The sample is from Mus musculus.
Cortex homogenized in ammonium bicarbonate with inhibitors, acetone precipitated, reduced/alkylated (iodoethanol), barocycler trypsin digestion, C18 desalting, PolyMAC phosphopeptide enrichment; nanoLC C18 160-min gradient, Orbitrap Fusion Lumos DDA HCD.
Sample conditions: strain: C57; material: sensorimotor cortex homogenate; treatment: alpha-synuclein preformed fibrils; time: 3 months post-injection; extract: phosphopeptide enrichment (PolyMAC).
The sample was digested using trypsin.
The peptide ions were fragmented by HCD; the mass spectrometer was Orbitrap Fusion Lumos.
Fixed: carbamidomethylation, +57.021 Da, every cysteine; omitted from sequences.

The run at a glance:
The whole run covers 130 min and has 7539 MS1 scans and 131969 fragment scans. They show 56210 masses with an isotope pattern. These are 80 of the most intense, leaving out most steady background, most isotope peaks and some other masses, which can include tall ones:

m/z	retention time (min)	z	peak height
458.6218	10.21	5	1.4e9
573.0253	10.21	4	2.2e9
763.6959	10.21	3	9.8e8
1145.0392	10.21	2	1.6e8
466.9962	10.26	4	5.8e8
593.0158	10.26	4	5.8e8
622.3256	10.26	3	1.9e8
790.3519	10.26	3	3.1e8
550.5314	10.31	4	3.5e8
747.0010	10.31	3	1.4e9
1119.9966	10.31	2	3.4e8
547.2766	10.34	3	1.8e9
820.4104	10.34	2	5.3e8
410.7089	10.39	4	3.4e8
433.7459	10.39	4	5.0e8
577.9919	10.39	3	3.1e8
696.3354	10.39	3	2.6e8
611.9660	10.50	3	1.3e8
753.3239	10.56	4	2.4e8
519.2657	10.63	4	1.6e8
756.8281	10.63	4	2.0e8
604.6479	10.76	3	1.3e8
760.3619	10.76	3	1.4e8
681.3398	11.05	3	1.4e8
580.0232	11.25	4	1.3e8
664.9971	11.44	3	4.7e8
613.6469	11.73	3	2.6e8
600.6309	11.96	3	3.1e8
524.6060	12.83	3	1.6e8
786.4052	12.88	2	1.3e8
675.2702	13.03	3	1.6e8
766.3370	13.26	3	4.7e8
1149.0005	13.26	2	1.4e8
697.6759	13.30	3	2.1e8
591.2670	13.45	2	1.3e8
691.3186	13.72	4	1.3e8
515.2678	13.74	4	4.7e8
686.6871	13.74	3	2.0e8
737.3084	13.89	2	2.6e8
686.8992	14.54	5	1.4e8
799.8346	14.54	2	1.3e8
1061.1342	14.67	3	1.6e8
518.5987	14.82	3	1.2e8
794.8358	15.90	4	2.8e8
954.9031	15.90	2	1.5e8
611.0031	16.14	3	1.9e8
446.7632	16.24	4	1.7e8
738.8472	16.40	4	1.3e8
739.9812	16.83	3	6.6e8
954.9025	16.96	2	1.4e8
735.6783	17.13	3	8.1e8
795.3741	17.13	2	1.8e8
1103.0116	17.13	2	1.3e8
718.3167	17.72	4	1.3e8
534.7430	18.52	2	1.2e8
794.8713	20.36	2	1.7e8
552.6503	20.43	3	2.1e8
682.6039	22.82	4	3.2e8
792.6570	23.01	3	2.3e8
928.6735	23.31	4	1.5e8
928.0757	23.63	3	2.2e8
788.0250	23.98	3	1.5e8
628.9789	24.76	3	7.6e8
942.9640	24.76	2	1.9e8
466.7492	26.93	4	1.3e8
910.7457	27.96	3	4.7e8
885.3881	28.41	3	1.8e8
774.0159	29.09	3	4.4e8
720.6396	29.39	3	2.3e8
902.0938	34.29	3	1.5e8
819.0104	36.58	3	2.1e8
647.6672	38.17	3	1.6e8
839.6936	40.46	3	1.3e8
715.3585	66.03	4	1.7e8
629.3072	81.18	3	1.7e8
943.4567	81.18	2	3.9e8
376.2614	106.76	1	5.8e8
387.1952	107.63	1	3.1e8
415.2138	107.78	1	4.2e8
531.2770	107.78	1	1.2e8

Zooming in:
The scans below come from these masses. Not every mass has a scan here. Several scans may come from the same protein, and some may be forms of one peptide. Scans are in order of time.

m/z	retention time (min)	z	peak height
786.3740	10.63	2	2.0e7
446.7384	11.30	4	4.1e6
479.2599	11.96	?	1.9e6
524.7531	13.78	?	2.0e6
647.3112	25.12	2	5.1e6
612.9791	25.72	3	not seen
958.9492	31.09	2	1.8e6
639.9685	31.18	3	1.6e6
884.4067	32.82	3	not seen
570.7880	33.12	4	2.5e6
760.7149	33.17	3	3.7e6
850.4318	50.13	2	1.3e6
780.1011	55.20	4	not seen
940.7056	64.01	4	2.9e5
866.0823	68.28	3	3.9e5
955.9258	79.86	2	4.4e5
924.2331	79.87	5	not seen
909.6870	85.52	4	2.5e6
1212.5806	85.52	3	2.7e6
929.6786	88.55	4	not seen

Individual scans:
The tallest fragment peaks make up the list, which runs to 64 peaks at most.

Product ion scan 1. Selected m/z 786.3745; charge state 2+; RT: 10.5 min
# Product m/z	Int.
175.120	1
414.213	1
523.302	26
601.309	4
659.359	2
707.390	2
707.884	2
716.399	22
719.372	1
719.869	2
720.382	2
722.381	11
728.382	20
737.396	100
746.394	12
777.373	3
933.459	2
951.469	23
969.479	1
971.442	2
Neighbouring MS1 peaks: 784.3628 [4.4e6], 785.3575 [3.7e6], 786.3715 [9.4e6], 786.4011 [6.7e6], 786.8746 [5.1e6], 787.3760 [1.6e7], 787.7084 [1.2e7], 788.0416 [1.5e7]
Likeliest peptide: RGSSAAAPPSS[Phospho]PPPGR [about even]
Source protein: Serine/threonine-protein kinase 32C (Stk32c, Q8QZV4), if the peptide is right
Ion assignments:
- y1, 175.12
- y5, 523.30
- b7, 601.31
- prec-H3PO4++, 737.40
- prec-H2O++, 777.37
- b11-H3PO4, 951.47
- y9, 971.44

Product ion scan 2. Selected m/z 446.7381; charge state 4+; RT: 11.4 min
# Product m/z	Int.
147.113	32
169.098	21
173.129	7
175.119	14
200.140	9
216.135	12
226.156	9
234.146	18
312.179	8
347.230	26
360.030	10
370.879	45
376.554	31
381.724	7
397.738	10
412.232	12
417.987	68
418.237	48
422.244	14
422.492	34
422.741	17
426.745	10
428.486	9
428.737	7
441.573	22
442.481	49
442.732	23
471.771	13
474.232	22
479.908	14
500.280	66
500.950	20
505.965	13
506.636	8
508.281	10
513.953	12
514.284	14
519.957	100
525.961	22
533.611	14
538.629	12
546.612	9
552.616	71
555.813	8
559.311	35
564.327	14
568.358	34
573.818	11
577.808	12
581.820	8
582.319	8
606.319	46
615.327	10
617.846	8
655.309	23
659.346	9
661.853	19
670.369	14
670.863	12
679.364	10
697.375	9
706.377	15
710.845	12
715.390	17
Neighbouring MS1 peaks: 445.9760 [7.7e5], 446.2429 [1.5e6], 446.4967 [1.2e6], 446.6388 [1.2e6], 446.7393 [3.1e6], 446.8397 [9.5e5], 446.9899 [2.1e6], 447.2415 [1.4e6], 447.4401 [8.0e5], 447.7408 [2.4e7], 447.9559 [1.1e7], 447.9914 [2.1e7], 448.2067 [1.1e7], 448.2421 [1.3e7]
Likeliest peptide: not identified

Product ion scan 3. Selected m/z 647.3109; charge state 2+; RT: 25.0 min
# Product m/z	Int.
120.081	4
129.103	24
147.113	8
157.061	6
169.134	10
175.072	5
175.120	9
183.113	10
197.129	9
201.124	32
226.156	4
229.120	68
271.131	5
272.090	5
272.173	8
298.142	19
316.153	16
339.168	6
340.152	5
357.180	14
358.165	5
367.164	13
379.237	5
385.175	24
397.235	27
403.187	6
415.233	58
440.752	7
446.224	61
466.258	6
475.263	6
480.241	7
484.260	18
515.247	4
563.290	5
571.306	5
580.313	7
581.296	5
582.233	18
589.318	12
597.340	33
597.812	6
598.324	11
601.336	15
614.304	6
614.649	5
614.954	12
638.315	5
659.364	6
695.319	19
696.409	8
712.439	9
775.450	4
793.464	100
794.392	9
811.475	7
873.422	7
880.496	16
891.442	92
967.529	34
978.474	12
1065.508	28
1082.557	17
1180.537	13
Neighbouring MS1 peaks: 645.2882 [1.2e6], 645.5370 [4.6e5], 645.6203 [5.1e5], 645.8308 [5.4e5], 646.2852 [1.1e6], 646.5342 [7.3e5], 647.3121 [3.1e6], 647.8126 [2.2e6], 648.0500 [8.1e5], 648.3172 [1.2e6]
Likeliest peptide: LDSSPVLS[Phospho]PGNK [almost certain]
Source protein: Misshapen-like kinase 1 (Mink1, Q9JM52)
Ion assignments:
- y1-H2O, 129.10
- y1, 147.11
- int. SS-H2O, 157.06
- int. PV-CO, 169.13
- int. SS, 175.07
- int. PV, 197.13
- a2, 201.12
- b2, 229.12
- b3-H2O, 298.14
- b3, 316.15
- b4-H2O, 385.18
- y8-H3PO4++, 397.24
- b4, 403.19
- y4, 415.23
- y9-H3PO4++, 440.75
- y8++, 446.22
- y5-H3PO4, 484.26
- b6-H2O, 581.30
- y5, 582.23
- y6-H3PO4, 597.34
- prec-H3PO4++, 598.32
- prec-H2O++, 638.32
- y6, 695.32
- y7-H3PO4, 696.41
- y8-H3PO4, 793.46
- y7, 794.39
- y8-H2O, 873.42
- y9-H3PO4, 880.50
- y8, 891.44
- y10-H3PO4, 967.53
- y9, 978.47
- y10, 1065.51
- y11-H3PO4, 1082.56
- y11, 1180.54

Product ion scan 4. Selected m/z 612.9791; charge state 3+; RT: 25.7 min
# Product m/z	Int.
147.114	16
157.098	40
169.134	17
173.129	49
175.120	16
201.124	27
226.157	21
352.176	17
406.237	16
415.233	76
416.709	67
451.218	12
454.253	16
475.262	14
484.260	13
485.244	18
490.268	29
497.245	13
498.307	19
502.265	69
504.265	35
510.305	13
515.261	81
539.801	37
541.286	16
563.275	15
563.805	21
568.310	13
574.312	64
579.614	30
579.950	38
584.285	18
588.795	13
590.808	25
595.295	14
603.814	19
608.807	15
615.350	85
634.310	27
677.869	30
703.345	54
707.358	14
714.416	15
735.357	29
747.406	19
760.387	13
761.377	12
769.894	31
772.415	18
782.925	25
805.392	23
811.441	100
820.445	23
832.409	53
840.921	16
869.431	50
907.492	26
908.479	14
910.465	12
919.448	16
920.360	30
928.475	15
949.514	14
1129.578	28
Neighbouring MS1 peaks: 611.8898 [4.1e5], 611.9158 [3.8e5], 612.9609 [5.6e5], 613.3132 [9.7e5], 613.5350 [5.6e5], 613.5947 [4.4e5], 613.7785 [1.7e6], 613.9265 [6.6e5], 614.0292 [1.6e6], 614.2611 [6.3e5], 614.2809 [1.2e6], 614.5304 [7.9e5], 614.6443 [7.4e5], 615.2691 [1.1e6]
Likeliest peptide: VGASTKLDSS[Phospho]PVLSPGNK [about even]; else VGASTKLDS[Phospho]SPVLSPGNK [about even]; else VGAS[Phospho]TKLDSSPVLSPGNK [less likely]
These differ only in where the modification sits.
Source protein: Misshapen-like kinase 1 (Mink1, Q9JM52)
Ion assignments, taking the likeliest candidate:
- y1, 147.11
- b2, 157.10
- y8++, 406.24
- y4, 415.23
- y5-H2O, 484.26
- y5-NH3, 485.24
- y5, 502.27
- y6, 615.35
- b14-NH3++, 703.35
- y7, 714.42
- b15++, 760.39
- b8, 772.42
- y15++, 805.39
- y17-H3PO4++, 820.45
- y16-NH3++, 832.41
- y16++, 840.92
- y17++, 869.43
- b10-H3PO4, 928.48

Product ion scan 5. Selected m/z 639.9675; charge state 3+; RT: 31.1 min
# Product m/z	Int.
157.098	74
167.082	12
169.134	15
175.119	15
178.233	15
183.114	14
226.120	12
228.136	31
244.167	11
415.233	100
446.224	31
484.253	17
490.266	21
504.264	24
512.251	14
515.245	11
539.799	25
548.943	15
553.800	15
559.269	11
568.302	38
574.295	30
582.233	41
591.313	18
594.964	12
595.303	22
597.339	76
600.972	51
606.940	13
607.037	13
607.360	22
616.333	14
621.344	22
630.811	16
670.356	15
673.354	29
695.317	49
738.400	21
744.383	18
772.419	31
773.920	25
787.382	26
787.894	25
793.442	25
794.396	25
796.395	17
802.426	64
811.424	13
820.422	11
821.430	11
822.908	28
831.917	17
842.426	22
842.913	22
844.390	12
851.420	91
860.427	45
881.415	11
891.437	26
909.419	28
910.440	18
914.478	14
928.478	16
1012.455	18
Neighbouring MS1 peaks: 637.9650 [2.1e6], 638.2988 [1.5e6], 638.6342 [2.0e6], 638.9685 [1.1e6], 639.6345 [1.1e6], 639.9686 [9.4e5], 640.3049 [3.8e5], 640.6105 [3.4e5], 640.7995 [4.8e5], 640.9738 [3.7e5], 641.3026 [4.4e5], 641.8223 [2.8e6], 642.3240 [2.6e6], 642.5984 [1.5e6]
Likeliest peptide: VGASTKLDSS[Phospho]PVLS[Phospho]PGNK isolated at M+1 [about even]; else VGASTKLDS[Phospho]SPVLS[Phospho]PGNK isolated at M+1 [about even]
These differ only in where the modification sits.
Source protein: Misshapen-like kinase 1 (Mink1, Q9JM52)
Ion assignments, taking the likeliest candidate:
- b2, 157.10
- b3, 228.14
- y4, 415.23
- y8++, 446.22
- y5-H3PO4, 484.25
- y5, 582.23
- y6-H3PO4, 597.34
- y6, 695.32
- b8, 772.42
- y7, 794.40
- y15-H3PO4++, 796.40
- y16-H3PO4++, 831.92
- b9-NH3, 842.43
- y17-H3PO4++, 860.43
- y8, 891.44
- y17++, 909.42
- b10-H3PO4, 928.48

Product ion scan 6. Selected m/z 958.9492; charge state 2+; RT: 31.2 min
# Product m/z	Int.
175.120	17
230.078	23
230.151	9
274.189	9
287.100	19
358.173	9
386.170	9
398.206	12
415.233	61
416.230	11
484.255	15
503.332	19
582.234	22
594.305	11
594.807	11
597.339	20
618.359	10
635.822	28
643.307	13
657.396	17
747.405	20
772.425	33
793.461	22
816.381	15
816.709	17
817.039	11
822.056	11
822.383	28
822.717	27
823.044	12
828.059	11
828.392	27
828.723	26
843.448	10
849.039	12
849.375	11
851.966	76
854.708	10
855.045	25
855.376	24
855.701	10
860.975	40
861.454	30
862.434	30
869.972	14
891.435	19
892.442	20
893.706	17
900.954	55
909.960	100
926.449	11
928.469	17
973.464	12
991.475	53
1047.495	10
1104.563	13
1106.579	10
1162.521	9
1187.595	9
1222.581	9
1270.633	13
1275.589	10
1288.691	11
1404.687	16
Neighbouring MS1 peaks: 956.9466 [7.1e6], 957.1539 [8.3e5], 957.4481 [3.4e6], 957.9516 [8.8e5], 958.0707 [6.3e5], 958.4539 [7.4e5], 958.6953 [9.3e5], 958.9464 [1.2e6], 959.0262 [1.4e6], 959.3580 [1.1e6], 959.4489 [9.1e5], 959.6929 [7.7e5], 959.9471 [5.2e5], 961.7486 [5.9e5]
Against scan 3, the neutral mass is about 623.28 Da heavier. Shared peaks include scan 3's y4, y5 and y8.
Likeliest peptide: VGASTKLDSS[Phospho]PVLS[Phospho]PGNK [more likely than not]; else VGASTKLDS[Phospho]SPVLS[Phospho]PGNK [less likely]
These differ only in where the modification sits.
Source protein: Misshapen-like kinase 1 (Mink1, Q9JM52)
Ion assignments, taking the likeliest candidate:
- b5-H2O, 398.21
- y4, 415.23
- y5-H3PO4, 484.26
- y5, 582.23
- y6-H3PO4, 597.34
- b7, 657.40
- b8, 772.43
- y8-H3PO4, 793.46
- y8, 891.44
- y8 isotope, 892.44
- prec-H3PO4++, 909.96
- y10-H3PO4, 1047.50
- y11-H3PO4, 1162.52
- b12, 1222.58
- b14-H3PO4, 1404.69

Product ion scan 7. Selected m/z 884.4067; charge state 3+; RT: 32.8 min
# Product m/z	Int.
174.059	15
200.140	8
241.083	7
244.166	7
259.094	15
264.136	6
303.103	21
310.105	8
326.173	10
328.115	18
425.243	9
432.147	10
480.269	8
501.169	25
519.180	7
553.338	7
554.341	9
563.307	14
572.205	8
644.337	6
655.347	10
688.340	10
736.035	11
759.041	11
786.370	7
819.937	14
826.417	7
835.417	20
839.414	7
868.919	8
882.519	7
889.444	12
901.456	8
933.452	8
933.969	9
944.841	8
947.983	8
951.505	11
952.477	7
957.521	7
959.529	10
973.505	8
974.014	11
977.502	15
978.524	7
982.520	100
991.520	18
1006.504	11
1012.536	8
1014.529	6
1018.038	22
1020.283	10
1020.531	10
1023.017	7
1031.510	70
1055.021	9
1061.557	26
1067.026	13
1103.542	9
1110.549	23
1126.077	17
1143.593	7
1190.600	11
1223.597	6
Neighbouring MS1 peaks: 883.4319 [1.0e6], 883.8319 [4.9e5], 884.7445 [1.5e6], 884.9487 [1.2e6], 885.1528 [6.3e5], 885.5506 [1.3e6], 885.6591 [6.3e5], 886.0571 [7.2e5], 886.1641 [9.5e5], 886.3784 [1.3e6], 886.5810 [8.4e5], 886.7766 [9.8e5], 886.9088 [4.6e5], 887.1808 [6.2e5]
Likeliest peptide: [Acetyl]-MEESAPVESQGQLPS[Phospho]PHHGSLRR [highly likely]
Source protein: Transmembrane protein 169 (Tmem169, Q8BG50)
Ion assignments:
- b1, 174.06
- int. EE-H2O, 241.08
- int. EE, 259.09
- b2, 303.10
- int. PVE, 326.17
- b3, 432.15
- y8++, 480.27
- b4-H2O, 501.17
- b4, 519.18
- y10-H3PO4++, 563.31
- b5-H2O, 572.21
- y15-H3PO4++, 819.94
- y15++, 868.92
- y16++, 933.45
- y8, 959.53
- y18-H3PO4++, 982.52
- y19-H3PO4++, 1018.04
- y18++, 1031.51
- y20-H3PO4++, 1061.56
- y19++, 1067.03
- y20++, 1110.55
- y21-H3PO4++, 1126.08
- y22-H3PO4++, 1190.60
- y10, 1223.60

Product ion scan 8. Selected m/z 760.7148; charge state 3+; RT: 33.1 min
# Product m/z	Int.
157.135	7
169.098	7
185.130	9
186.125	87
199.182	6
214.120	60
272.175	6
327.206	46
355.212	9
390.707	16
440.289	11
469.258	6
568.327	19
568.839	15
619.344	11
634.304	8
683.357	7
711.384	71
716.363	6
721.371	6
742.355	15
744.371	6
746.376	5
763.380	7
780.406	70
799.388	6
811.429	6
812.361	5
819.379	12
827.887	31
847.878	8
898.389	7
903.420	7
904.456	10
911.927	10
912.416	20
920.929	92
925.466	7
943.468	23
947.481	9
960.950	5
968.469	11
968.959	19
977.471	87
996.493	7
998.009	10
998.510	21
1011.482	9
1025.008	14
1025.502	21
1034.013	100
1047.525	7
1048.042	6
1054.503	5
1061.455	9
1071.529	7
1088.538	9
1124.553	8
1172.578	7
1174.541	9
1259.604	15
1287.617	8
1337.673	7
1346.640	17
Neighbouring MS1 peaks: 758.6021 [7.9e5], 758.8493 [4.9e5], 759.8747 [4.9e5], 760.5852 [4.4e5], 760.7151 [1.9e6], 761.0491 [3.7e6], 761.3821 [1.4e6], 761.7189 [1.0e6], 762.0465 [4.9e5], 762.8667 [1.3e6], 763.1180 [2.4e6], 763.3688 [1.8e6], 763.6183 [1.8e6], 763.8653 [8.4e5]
Likeliest peptide: NVIIWGNHSSTQYPDVNHAK [almost certain]
Source protein: Malate dehydrogenase, cytoplasmic (Mdh1, P14152)
Ion assignments:
- a2, 186.13
- b2, 214.12
- b3, 327.21
- y3, 355.21
- y7++, 390.71
- b4, 440.29
- y4, 469.26
- y5, 568.33
- int. PDVNHA, 634.30
- y6, 683.36
- y13++, 742.36
- y7-NH3, 763.38
- y7, 780.41
- y15-NH3++, 819.38
- y15++, 827.89
- y16-H2O++, 911.93
- y16-NH3++, 912.42
- y16++, 920.93
- y8-H2O, 925.47
- y8, 943.47
- y17-H2O++, 968.47
- y17-NH3++, 968.96
- y17++, 977.47
- y18-H2O++, 1025.01
- y18-NH3++, 1025.50
- y18++, 1034.01
- y9-NH3, 1054.50
- y9, 1071.53
- y10, 1172.58
- y11, 1259.60
- b12, 1337.67
- y12, 1346.64

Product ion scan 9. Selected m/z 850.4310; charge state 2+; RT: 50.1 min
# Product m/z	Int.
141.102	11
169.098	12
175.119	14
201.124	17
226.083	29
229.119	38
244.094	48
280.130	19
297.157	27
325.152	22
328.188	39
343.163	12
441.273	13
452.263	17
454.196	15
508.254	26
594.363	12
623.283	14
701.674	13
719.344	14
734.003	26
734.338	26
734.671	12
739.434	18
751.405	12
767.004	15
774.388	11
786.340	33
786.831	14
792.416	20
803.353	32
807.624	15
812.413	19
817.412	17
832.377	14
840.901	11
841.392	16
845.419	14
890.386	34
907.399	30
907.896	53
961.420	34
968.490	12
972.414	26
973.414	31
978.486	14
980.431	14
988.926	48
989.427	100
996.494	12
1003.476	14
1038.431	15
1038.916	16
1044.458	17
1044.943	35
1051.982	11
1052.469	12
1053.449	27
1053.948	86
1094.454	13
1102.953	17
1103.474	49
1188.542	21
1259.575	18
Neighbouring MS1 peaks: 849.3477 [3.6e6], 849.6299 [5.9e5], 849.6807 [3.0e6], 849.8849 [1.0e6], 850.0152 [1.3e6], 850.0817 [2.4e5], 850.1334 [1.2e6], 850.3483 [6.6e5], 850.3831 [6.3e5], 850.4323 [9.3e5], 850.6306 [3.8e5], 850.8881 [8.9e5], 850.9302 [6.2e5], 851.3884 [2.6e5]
Likeliest peptide: DLVLANLASPSS[Phospho]PAHK [more likely than not]; else DLVLANLASPS[Phospho]SPAHK [less likely]; else DLVLANLAS[Phospho]PSSPAHK [less likely]
These differ only in where the modification sits.
Source protein: Telomeric repeat-binding factor 2 (Terf2, O35144)
Ion assignments, taking the likeliest candidate:
- a2, 201.12
- b2, 229.12
- b3, 328.19
- b4, 441.27
- y4, 452.26
- b7, 739.43
- y7, 803.35
- y8, 890.39
- y9, 961.42
- y11, 1188.54
- y12, 1259.58

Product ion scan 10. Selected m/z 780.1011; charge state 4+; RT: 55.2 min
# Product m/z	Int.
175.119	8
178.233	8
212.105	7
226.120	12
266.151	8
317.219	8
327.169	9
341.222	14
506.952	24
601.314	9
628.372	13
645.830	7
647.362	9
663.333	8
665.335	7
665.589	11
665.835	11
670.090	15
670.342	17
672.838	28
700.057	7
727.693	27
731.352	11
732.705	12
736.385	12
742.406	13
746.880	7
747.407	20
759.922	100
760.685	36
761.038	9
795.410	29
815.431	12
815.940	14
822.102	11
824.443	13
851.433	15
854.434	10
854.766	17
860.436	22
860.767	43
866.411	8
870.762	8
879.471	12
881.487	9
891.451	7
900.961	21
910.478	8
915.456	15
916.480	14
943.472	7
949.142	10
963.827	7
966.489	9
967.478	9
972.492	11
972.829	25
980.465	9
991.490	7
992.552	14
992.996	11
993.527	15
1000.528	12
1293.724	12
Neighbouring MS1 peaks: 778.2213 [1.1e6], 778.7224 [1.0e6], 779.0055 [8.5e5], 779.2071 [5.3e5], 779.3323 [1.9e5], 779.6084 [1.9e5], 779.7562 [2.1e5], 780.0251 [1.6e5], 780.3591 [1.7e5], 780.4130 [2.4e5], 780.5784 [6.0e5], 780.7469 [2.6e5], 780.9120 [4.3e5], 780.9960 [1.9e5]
Likeliest peptide: [Gln->pyro-Glu]-QNSDPTS[Phospho]EGPGPSPNPPSWVRPDNEAPPK [less likely]; else [Gln->pyro-Glu]-QNSDPTSEGPGPS[Phospho]PNPPSWVRPDNEAPPK [less likely]; else [Gln->pyro-Glu]-QNSDPT[Phospho]SEGPGPSPNPPSWVRPDNEAPPK [less likely]; else [Gln->pyro-Glu]-QNS[Phospho]DPTSEGPGPSPNPPSWVRPDNEAPPK [less likely]
These differ only in where the modification sits.
Source protein: Misshapen-like kinase 1 (Mink1, Q9JM52), if the peptide is right
Ion assignments, taking the likeliest candidate:
- y3, 341.22
- y11-H2O++, 645.83
- y21+++, 732.71
- y13++, 746.88
- y14++, 795.41
- y16++, 900.96
- y18++, 993.00

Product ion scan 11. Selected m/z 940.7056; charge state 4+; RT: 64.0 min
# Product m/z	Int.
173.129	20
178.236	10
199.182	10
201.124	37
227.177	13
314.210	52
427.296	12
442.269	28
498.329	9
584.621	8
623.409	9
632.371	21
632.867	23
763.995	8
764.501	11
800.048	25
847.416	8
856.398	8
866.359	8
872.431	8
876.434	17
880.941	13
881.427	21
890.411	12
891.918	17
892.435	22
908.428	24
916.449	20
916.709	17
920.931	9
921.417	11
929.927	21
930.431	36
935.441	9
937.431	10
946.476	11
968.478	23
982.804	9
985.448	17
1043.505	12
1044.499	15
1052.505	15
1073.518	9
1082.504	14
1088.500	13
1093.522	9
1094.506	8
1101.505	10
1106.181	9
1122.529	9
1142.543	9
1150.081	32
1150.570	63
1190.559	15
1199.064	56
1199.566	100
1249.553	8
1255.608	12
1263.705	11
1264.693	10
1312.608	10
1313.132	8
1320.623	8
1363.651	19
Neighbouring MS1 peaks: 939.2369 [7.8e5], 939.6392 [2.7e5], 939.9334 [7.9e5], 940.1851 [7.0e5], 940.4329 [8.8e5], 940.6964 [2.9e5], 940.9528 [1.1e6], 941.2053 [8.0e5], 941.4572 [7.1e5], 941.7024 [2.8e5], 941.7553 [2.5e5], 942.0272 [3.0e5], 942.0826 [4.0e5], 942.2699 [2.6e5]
Likeliest peptide: SLLLADSN[Deamidated]GYTNLPDVVQPSHSPTENSKGQS[Phospho]PPTK [more likely than not]; else SLLLADSNGYTN[Deamidated]LPDVVQPSHSPTENSKGQS[Phospho]PPTK [less likely]
Source protein: Misshapen-like kinase 1 (Mink1, Q9JM52), if the peptide is right
Ion assignments, taking the likeliest candidate:
- a2, 173.13
- b2, 201.12
- b3, 314.21
- b4, 427.30
- y4, 442.27
- b5, 498.33
- b9, 872.43
- y17-H3PO4++, 880.94
- y17-H2O++, 920.93
- y17-NH3++, 921.42
- y17++, 929.93
- y17++ isotope, 930.43
- y18-NH3++, 985.45
- y22-H3PO4++, 1150.08
- y22-NH3++, 1190.56
- y22++, 1199.06
- y22++ isotope, 1199.57
- y23++, 1255.61
- y24++, 1312.61

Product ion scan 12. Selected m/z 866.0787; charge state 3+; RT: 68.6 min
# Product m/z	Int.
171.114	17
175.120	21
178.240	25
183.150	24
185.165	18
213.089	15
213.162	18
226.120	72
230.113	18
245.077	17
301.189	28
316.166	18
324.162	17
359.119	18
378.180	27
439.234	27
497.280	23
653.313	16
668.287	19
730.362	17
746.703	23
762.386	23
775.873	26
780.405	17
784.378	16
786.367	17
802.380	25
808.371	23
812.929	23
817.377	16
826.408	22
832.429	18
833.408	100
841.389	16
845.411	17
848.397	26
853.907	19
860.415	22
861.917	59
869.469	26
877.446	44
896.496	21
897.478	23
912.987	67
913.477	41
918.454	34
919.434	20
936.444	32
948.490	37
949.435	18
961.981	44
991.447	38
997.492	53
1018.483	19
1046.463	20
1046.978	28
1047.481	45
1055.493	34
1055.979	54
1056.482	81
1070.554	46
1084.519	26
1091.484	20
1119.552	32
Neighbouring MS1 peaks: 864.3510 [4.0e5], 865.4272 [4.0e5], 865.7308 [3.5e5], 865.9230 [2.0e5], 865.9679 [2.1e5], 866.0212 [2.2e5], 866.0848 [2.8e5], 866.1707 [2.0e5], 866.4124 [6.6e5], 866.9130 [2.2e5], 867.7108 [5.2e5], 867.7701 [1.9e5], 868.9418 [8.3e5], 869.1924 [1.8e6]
Likeliest peptide: DENPFASLTATSQPIATAARS[Phospho]PDR [more likely than not]; else DENPFASLTATS[Phospho]QPIATAARSPDR [less likely]; else DENPFASLTATSQPIAT[Phospho]AARSPDR [less likely]
These differ only in where the modification sits.
Source protein: Ubiquitin conjugation factor E4 B (Ube4b, Q9ES00)
Ion assignments, taking the likeliest candidate:
- y1, 175.12
- b2, 245.08
- int. PFA, 316.17
- b3, 359.12
- y21+++, 746.70
- y14++, 775.87
- y15-H2O++, 802.38
- y16-H3PO4++, 812.93
- prec-H3PO4+++, 833.41
- y16++, 861.92
- y17-H3PO4++, 869.47
- y18-H3PO4++, 912.99
- y17++, 918.45
- y19-H3PO4++, 948.49
- y18++, 961.98
- y19++, 997.49
- y21-H3PO4++, 1070.55
- y21++, 1119.55

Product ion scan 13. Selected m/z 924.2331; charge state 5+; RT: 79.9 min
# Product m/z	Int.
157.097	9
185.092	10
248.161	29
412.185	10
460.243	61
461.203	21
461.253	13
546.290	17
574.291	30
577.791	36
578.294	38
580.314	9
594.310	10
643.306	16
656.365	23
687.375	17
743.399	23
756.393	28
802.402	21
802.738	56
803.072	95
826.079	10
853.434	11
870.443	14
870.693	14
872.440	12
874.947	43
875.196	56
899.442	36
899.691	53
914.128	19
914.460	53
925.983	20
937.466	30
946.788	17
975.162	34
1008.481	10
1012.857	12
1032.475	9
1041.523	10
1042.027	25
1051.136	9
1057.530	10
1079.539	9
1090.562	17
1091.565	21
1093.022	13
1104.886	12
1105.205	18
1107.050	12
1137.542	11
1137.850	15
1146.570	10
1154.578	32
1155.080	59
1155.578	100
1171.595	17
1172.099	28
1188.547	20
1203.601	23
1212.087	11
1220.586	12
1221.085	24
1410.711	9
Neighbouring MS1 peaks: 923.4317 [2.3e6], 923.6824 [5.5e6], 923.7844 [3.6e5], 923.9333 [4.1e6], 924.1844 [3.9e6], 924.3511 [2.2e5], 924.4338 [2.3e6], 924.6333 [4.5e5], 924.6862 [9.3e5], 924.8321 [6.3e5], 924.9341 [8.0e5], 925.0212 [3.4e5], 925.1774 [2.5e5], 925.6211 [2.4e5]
Likeliest peptide: unidentified

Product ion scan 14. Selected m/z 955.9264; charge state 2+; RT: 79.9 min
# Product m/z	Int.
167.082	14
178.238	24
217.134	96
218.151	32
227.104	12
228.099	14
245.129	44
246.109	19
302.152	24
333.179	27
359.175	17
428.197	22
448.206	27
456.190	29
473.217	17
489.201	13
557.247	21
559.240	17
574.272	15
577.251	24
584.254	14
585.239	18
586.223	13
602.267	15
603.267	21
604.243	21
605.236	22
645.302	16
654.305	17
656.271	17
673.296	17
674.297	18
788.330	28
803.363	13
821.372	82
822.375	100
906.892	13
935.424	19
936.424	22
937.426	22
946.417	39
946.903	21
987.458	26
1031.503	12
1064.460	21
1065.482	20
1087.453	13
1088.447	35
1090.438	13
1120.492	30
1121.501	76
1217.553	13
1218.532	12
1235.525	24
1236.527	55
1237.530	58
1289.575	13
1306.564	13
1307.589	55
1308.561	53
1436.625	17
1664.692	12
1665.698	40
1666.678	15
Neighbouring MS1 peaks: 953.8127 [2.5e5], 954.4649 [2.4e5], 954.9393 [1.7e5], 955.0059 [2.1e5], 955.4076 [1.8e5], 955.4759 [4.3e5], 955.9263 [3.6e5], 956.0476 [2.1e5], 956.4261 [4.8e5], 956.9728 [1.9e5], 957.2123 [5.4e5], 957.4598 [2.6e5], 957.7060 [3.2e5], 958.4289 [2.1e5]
Likeliest peptide: ELTEEKETAFEFLS[Phospho]SA [more likely than not]; else ELTEEKETAFEFLSS[Phospho]A [less likely]
These differ only in where the modification sits.
Source protein: Malate dehydrogenase, cytoplasmic (Mdh1, P14152)
Ion assignments, taking the likeliest candidate:
- y3-H3PO4, 246.11
- b4, 473.22
- a5, 574.27
- b5-H2O, 584.25
- y5-H2O, 586.22
- b5, 602.27
- y5, 604.24
- b11-H2O++, 645.30
- b11++, 654.31
- prec-H2O++, 946.90
- b9, 1031.50
- b11-H2O, 1289.58
- b11, 1307.59

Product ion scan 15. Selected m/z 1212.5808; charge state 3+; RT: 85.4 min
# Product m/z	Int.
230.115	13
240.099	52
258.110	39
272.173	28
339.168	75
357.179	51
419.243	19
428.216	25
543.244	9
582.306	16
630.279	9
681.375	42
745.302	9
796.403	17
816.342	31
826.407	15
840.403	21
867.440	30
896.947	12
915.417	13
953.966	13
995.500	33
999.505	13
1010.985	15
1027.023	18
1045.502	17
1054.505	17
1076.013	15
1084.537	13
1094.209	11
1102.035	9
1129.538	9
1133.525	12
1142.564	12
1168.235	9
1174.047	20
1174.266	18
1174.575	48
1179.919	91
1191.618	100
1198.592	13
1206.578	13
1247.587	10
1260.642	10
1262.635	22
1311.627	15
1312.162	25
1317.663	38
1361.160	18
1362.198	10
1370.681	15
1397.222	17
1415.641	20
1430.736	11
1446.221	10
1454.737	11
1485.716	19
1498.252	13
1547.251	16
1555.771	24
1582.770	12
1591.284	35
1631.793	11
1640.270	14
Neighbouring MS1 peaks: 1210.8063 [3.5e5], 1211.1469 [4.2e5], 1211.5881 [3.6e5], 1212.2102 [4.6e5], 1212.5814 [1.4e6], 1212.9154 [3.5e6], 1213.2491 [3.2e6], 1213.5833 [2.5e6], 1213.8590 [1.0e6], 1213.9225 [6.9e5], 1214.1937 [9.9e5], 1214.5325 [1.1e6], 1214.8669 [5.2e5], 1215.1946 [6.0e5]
Likeliest peptide: [Acetyl]-AGSVADSDAVVKLDDGHLNNSLGS[Phospho]PVQADVYFPR [almost certain]
Source protein: Galectin-related protein (Lgalsl, Q8VED9)
Ion assignments:
- a3, 230.12
- b3-H2O, 240.10
- b3, 258.11
- y2, 272.17
- b4-H2O, 339.17
- b4, 357.18
- y3, 419.24
- b5, 428.22
- b6, 543.24
- y4, 582.31
- b7, 630.28
- y5, 681.38
- b8, 745.30
- y6, 796.40
- b9, 816.34
- b17++, 840.40
- y7, 867.44
- b18++, 896.95
- b10, 915.42
- b19++, 953.97
- y8, 995.50
- b20++, 1010.99
- y19-H3PO4++, 1027.02
- b21-H2O++, 1045.50
- b21++, 1054.51
- y19++, 1076.01
- y20-H3PO4++, 1084.54
- b22-H2O++, 1102.04
- y20++, 1133.53
- b12, 1142.56
- prec-H3PO4+++, 1179.92
- y10, 1191.62
- y22-H3PO4++, 1198.59
- prec-H2O+++, 1206.58
- y22++, 1247.59
- y11-H3PO4, 1260.64
- y23-H3PO4++, 1262.64
- y23++, 1311.63
- y24-H3PO4++, 1312.16
- y12-H3PO4, 1317.66
- y24++, 1361.16
- b14, 1370.68
- y26-H3PO4++, 1397.22
- y12, 1415.64
- y26++, 1446.22
- y27-H3PO4++, 1454.74
- b15, 1485.72
- y28-H3PO4++, 1498.25
- y28++, 1547.25
- y29-H3PO4++, 1555.77
- y30-H3PO4++, 1591.28
- y30++, 1640.27

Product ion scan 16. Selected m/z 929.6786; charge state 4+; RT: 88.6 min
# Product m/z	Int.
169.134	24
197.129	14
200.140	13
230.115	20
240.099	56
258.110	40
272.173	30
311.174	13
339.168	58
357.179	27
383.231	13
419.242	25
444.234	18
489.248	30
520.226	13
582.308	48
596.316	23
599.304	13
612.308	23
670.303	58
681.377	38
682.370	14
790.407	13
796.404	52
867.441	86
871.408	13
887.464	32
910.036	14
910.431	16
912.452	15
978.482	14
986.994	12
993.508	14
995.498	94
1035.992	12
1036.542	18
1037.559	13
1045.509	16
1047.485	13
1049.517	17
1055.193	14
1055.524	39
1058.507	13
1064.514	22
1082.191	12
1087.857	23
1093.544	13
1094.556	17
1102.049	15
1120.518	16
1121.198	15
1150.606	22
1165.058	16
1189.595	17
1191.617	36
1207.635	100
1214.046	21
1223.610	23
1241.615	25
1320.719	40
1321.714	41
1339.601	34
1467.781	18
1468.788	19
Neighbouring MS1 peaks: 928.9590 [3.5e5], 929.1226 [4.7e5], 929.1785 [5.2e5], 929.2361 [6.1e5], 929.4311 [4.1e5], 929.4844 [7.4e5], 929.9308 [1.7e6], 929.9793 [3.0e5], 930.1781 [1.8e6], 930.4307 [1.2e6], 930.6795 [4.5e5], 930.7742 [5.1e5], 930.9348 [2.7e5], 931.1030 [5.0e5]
Likeliest peptide: [Acetyl]-AGSVADS[Phospho]DAVVKLDDGHLNNSLGS[Phospho]PVQADVYFPR [about even]; else [Acetyl]-AGSVADSDAVVKLDDGHLNNS[Phospho]LGS[Phospho]PVQADVYFPR [less likely]; else [Acetyl]-AGSVADS[Phospho]DAVVKLDDGHLNNS[Phospho]LGSPVQADVYFPR [less likely]
These differ only in where the modification sits.
Source protein: Galectin-related protein (Lgalsl, Q8VED9)
Ion assignments, taking the likeliest candidate:
- int. PV-CO, 169.13
- int. PV, 197.13
- a3, 230.12
- b3-H2O, 240.10
- b3, 258.11
- y2, 272.17
- b4-H2O, 339.17
- b4, 357.18
- y3, 419.24
- y8-H2O++, 489.25
- y4, 582.31
- y10++, 596.32
- y5, 681.38
- y6, 796.40
- y7, 867.44
- y8-NH3, 978.48
- y8, 995.50
- b21-H3PO4++, 1045.51
- b22-H3PO4++, 1102.05
- y30+++, 1120.52
- y10, 1191.62
- b24-H3PO4++, 1214.05

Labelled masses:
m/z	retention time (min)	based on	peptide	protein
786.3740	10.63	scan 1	RGSSAAAPPSS[Phospho]PPPGR (uncertain)	Stk32c, if the peptide is right
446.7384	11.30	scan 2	unlabelled	-
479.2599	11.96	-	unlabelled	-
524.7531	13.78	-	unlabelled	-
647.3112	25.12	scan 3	LDSSPVLS[Phospho]PGNK	Mink1
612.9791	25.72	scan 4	VGASTKLDSS[Phospho]PVLSPGNK (site uncertain)	Mink1
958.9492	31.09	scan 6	VGASTKLDSS[Phospho]PVLS[Phospho]PGNK (site uncertain)	Mink1
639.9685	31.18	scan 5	VGASTKLDSS[Phospho]PVLS[Phospho]PGNK isolated at M+1 (site uncertain)	Mink1
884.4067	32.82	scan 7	[Acetyl]-MEESAPVESQGQLPS[Phospho]PHHGSLRR	Tmem169
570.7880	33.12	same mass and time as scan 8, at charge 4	NVIIWGNHSSTQYPDVNHAK	Mdh1
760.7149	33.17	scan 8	NVIIWGNHSSTQYPDVNHAK	Mdh1
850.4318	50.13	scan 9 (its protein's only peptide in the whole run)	DLVLANLASPSS[Phospho]PAHK (site uncertain)	Terf2 (rests on one peptide)
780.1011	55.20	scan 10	[Gln->pyro-Glu]-QNSDPTS[Phospho]EGPGPSPNPPSWVRPDNEAPPK (only a guess)	Mink1, if the peptide is right
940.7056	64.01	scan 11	SLLLADSN[Deamidated]GYTNLPDVVQPSHSPTENSKGQS[Phospho]PPTK (uncertain)	Mink1, if the peptide is right
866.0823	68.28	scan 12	DENPFASLTATSQPIATAARS[Phospho]PDR (site uncertain)	Ube4b
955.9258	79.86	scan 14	ELTEEKETAFEFLS[Phospho]SA (site uncertain)	Mdh1
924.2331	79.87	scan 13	unlabelled	-
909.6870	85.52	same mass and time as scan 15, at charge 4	[Acetyl]-AGSVADSDAVVKLDDGHLNNSLGS[Phospho]PVQADVYFPR	Lgalsl
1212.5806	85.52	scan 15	[Acetyl]-AGSVADSDAVVKLDDGHLNNSLGS[Phospho]PVQADVYFPR	Lgalsl
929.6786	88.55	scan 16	[Acetyl]-AGSVADS[Phospho]DAVVKLDDGHLNNSLGS[Phospho]PVQADVYFPR (site uncertain)	Lgalsl

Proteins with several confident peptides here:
- Scans 3, 4, 5 and 6: 2 peptides of Misshapen-like kinase 1 (Mink1, Q9JM52). These scans cover residues 737-754 of its 1308 residues. Scans 10 and 11 may belong here too.
- Scans 8 and 14: 2 peptides of Malate dehydrogenase, cytoplasmic (Mdh1, P14152). These scans cover residues 180-199 and 319-334 of its 334 residues.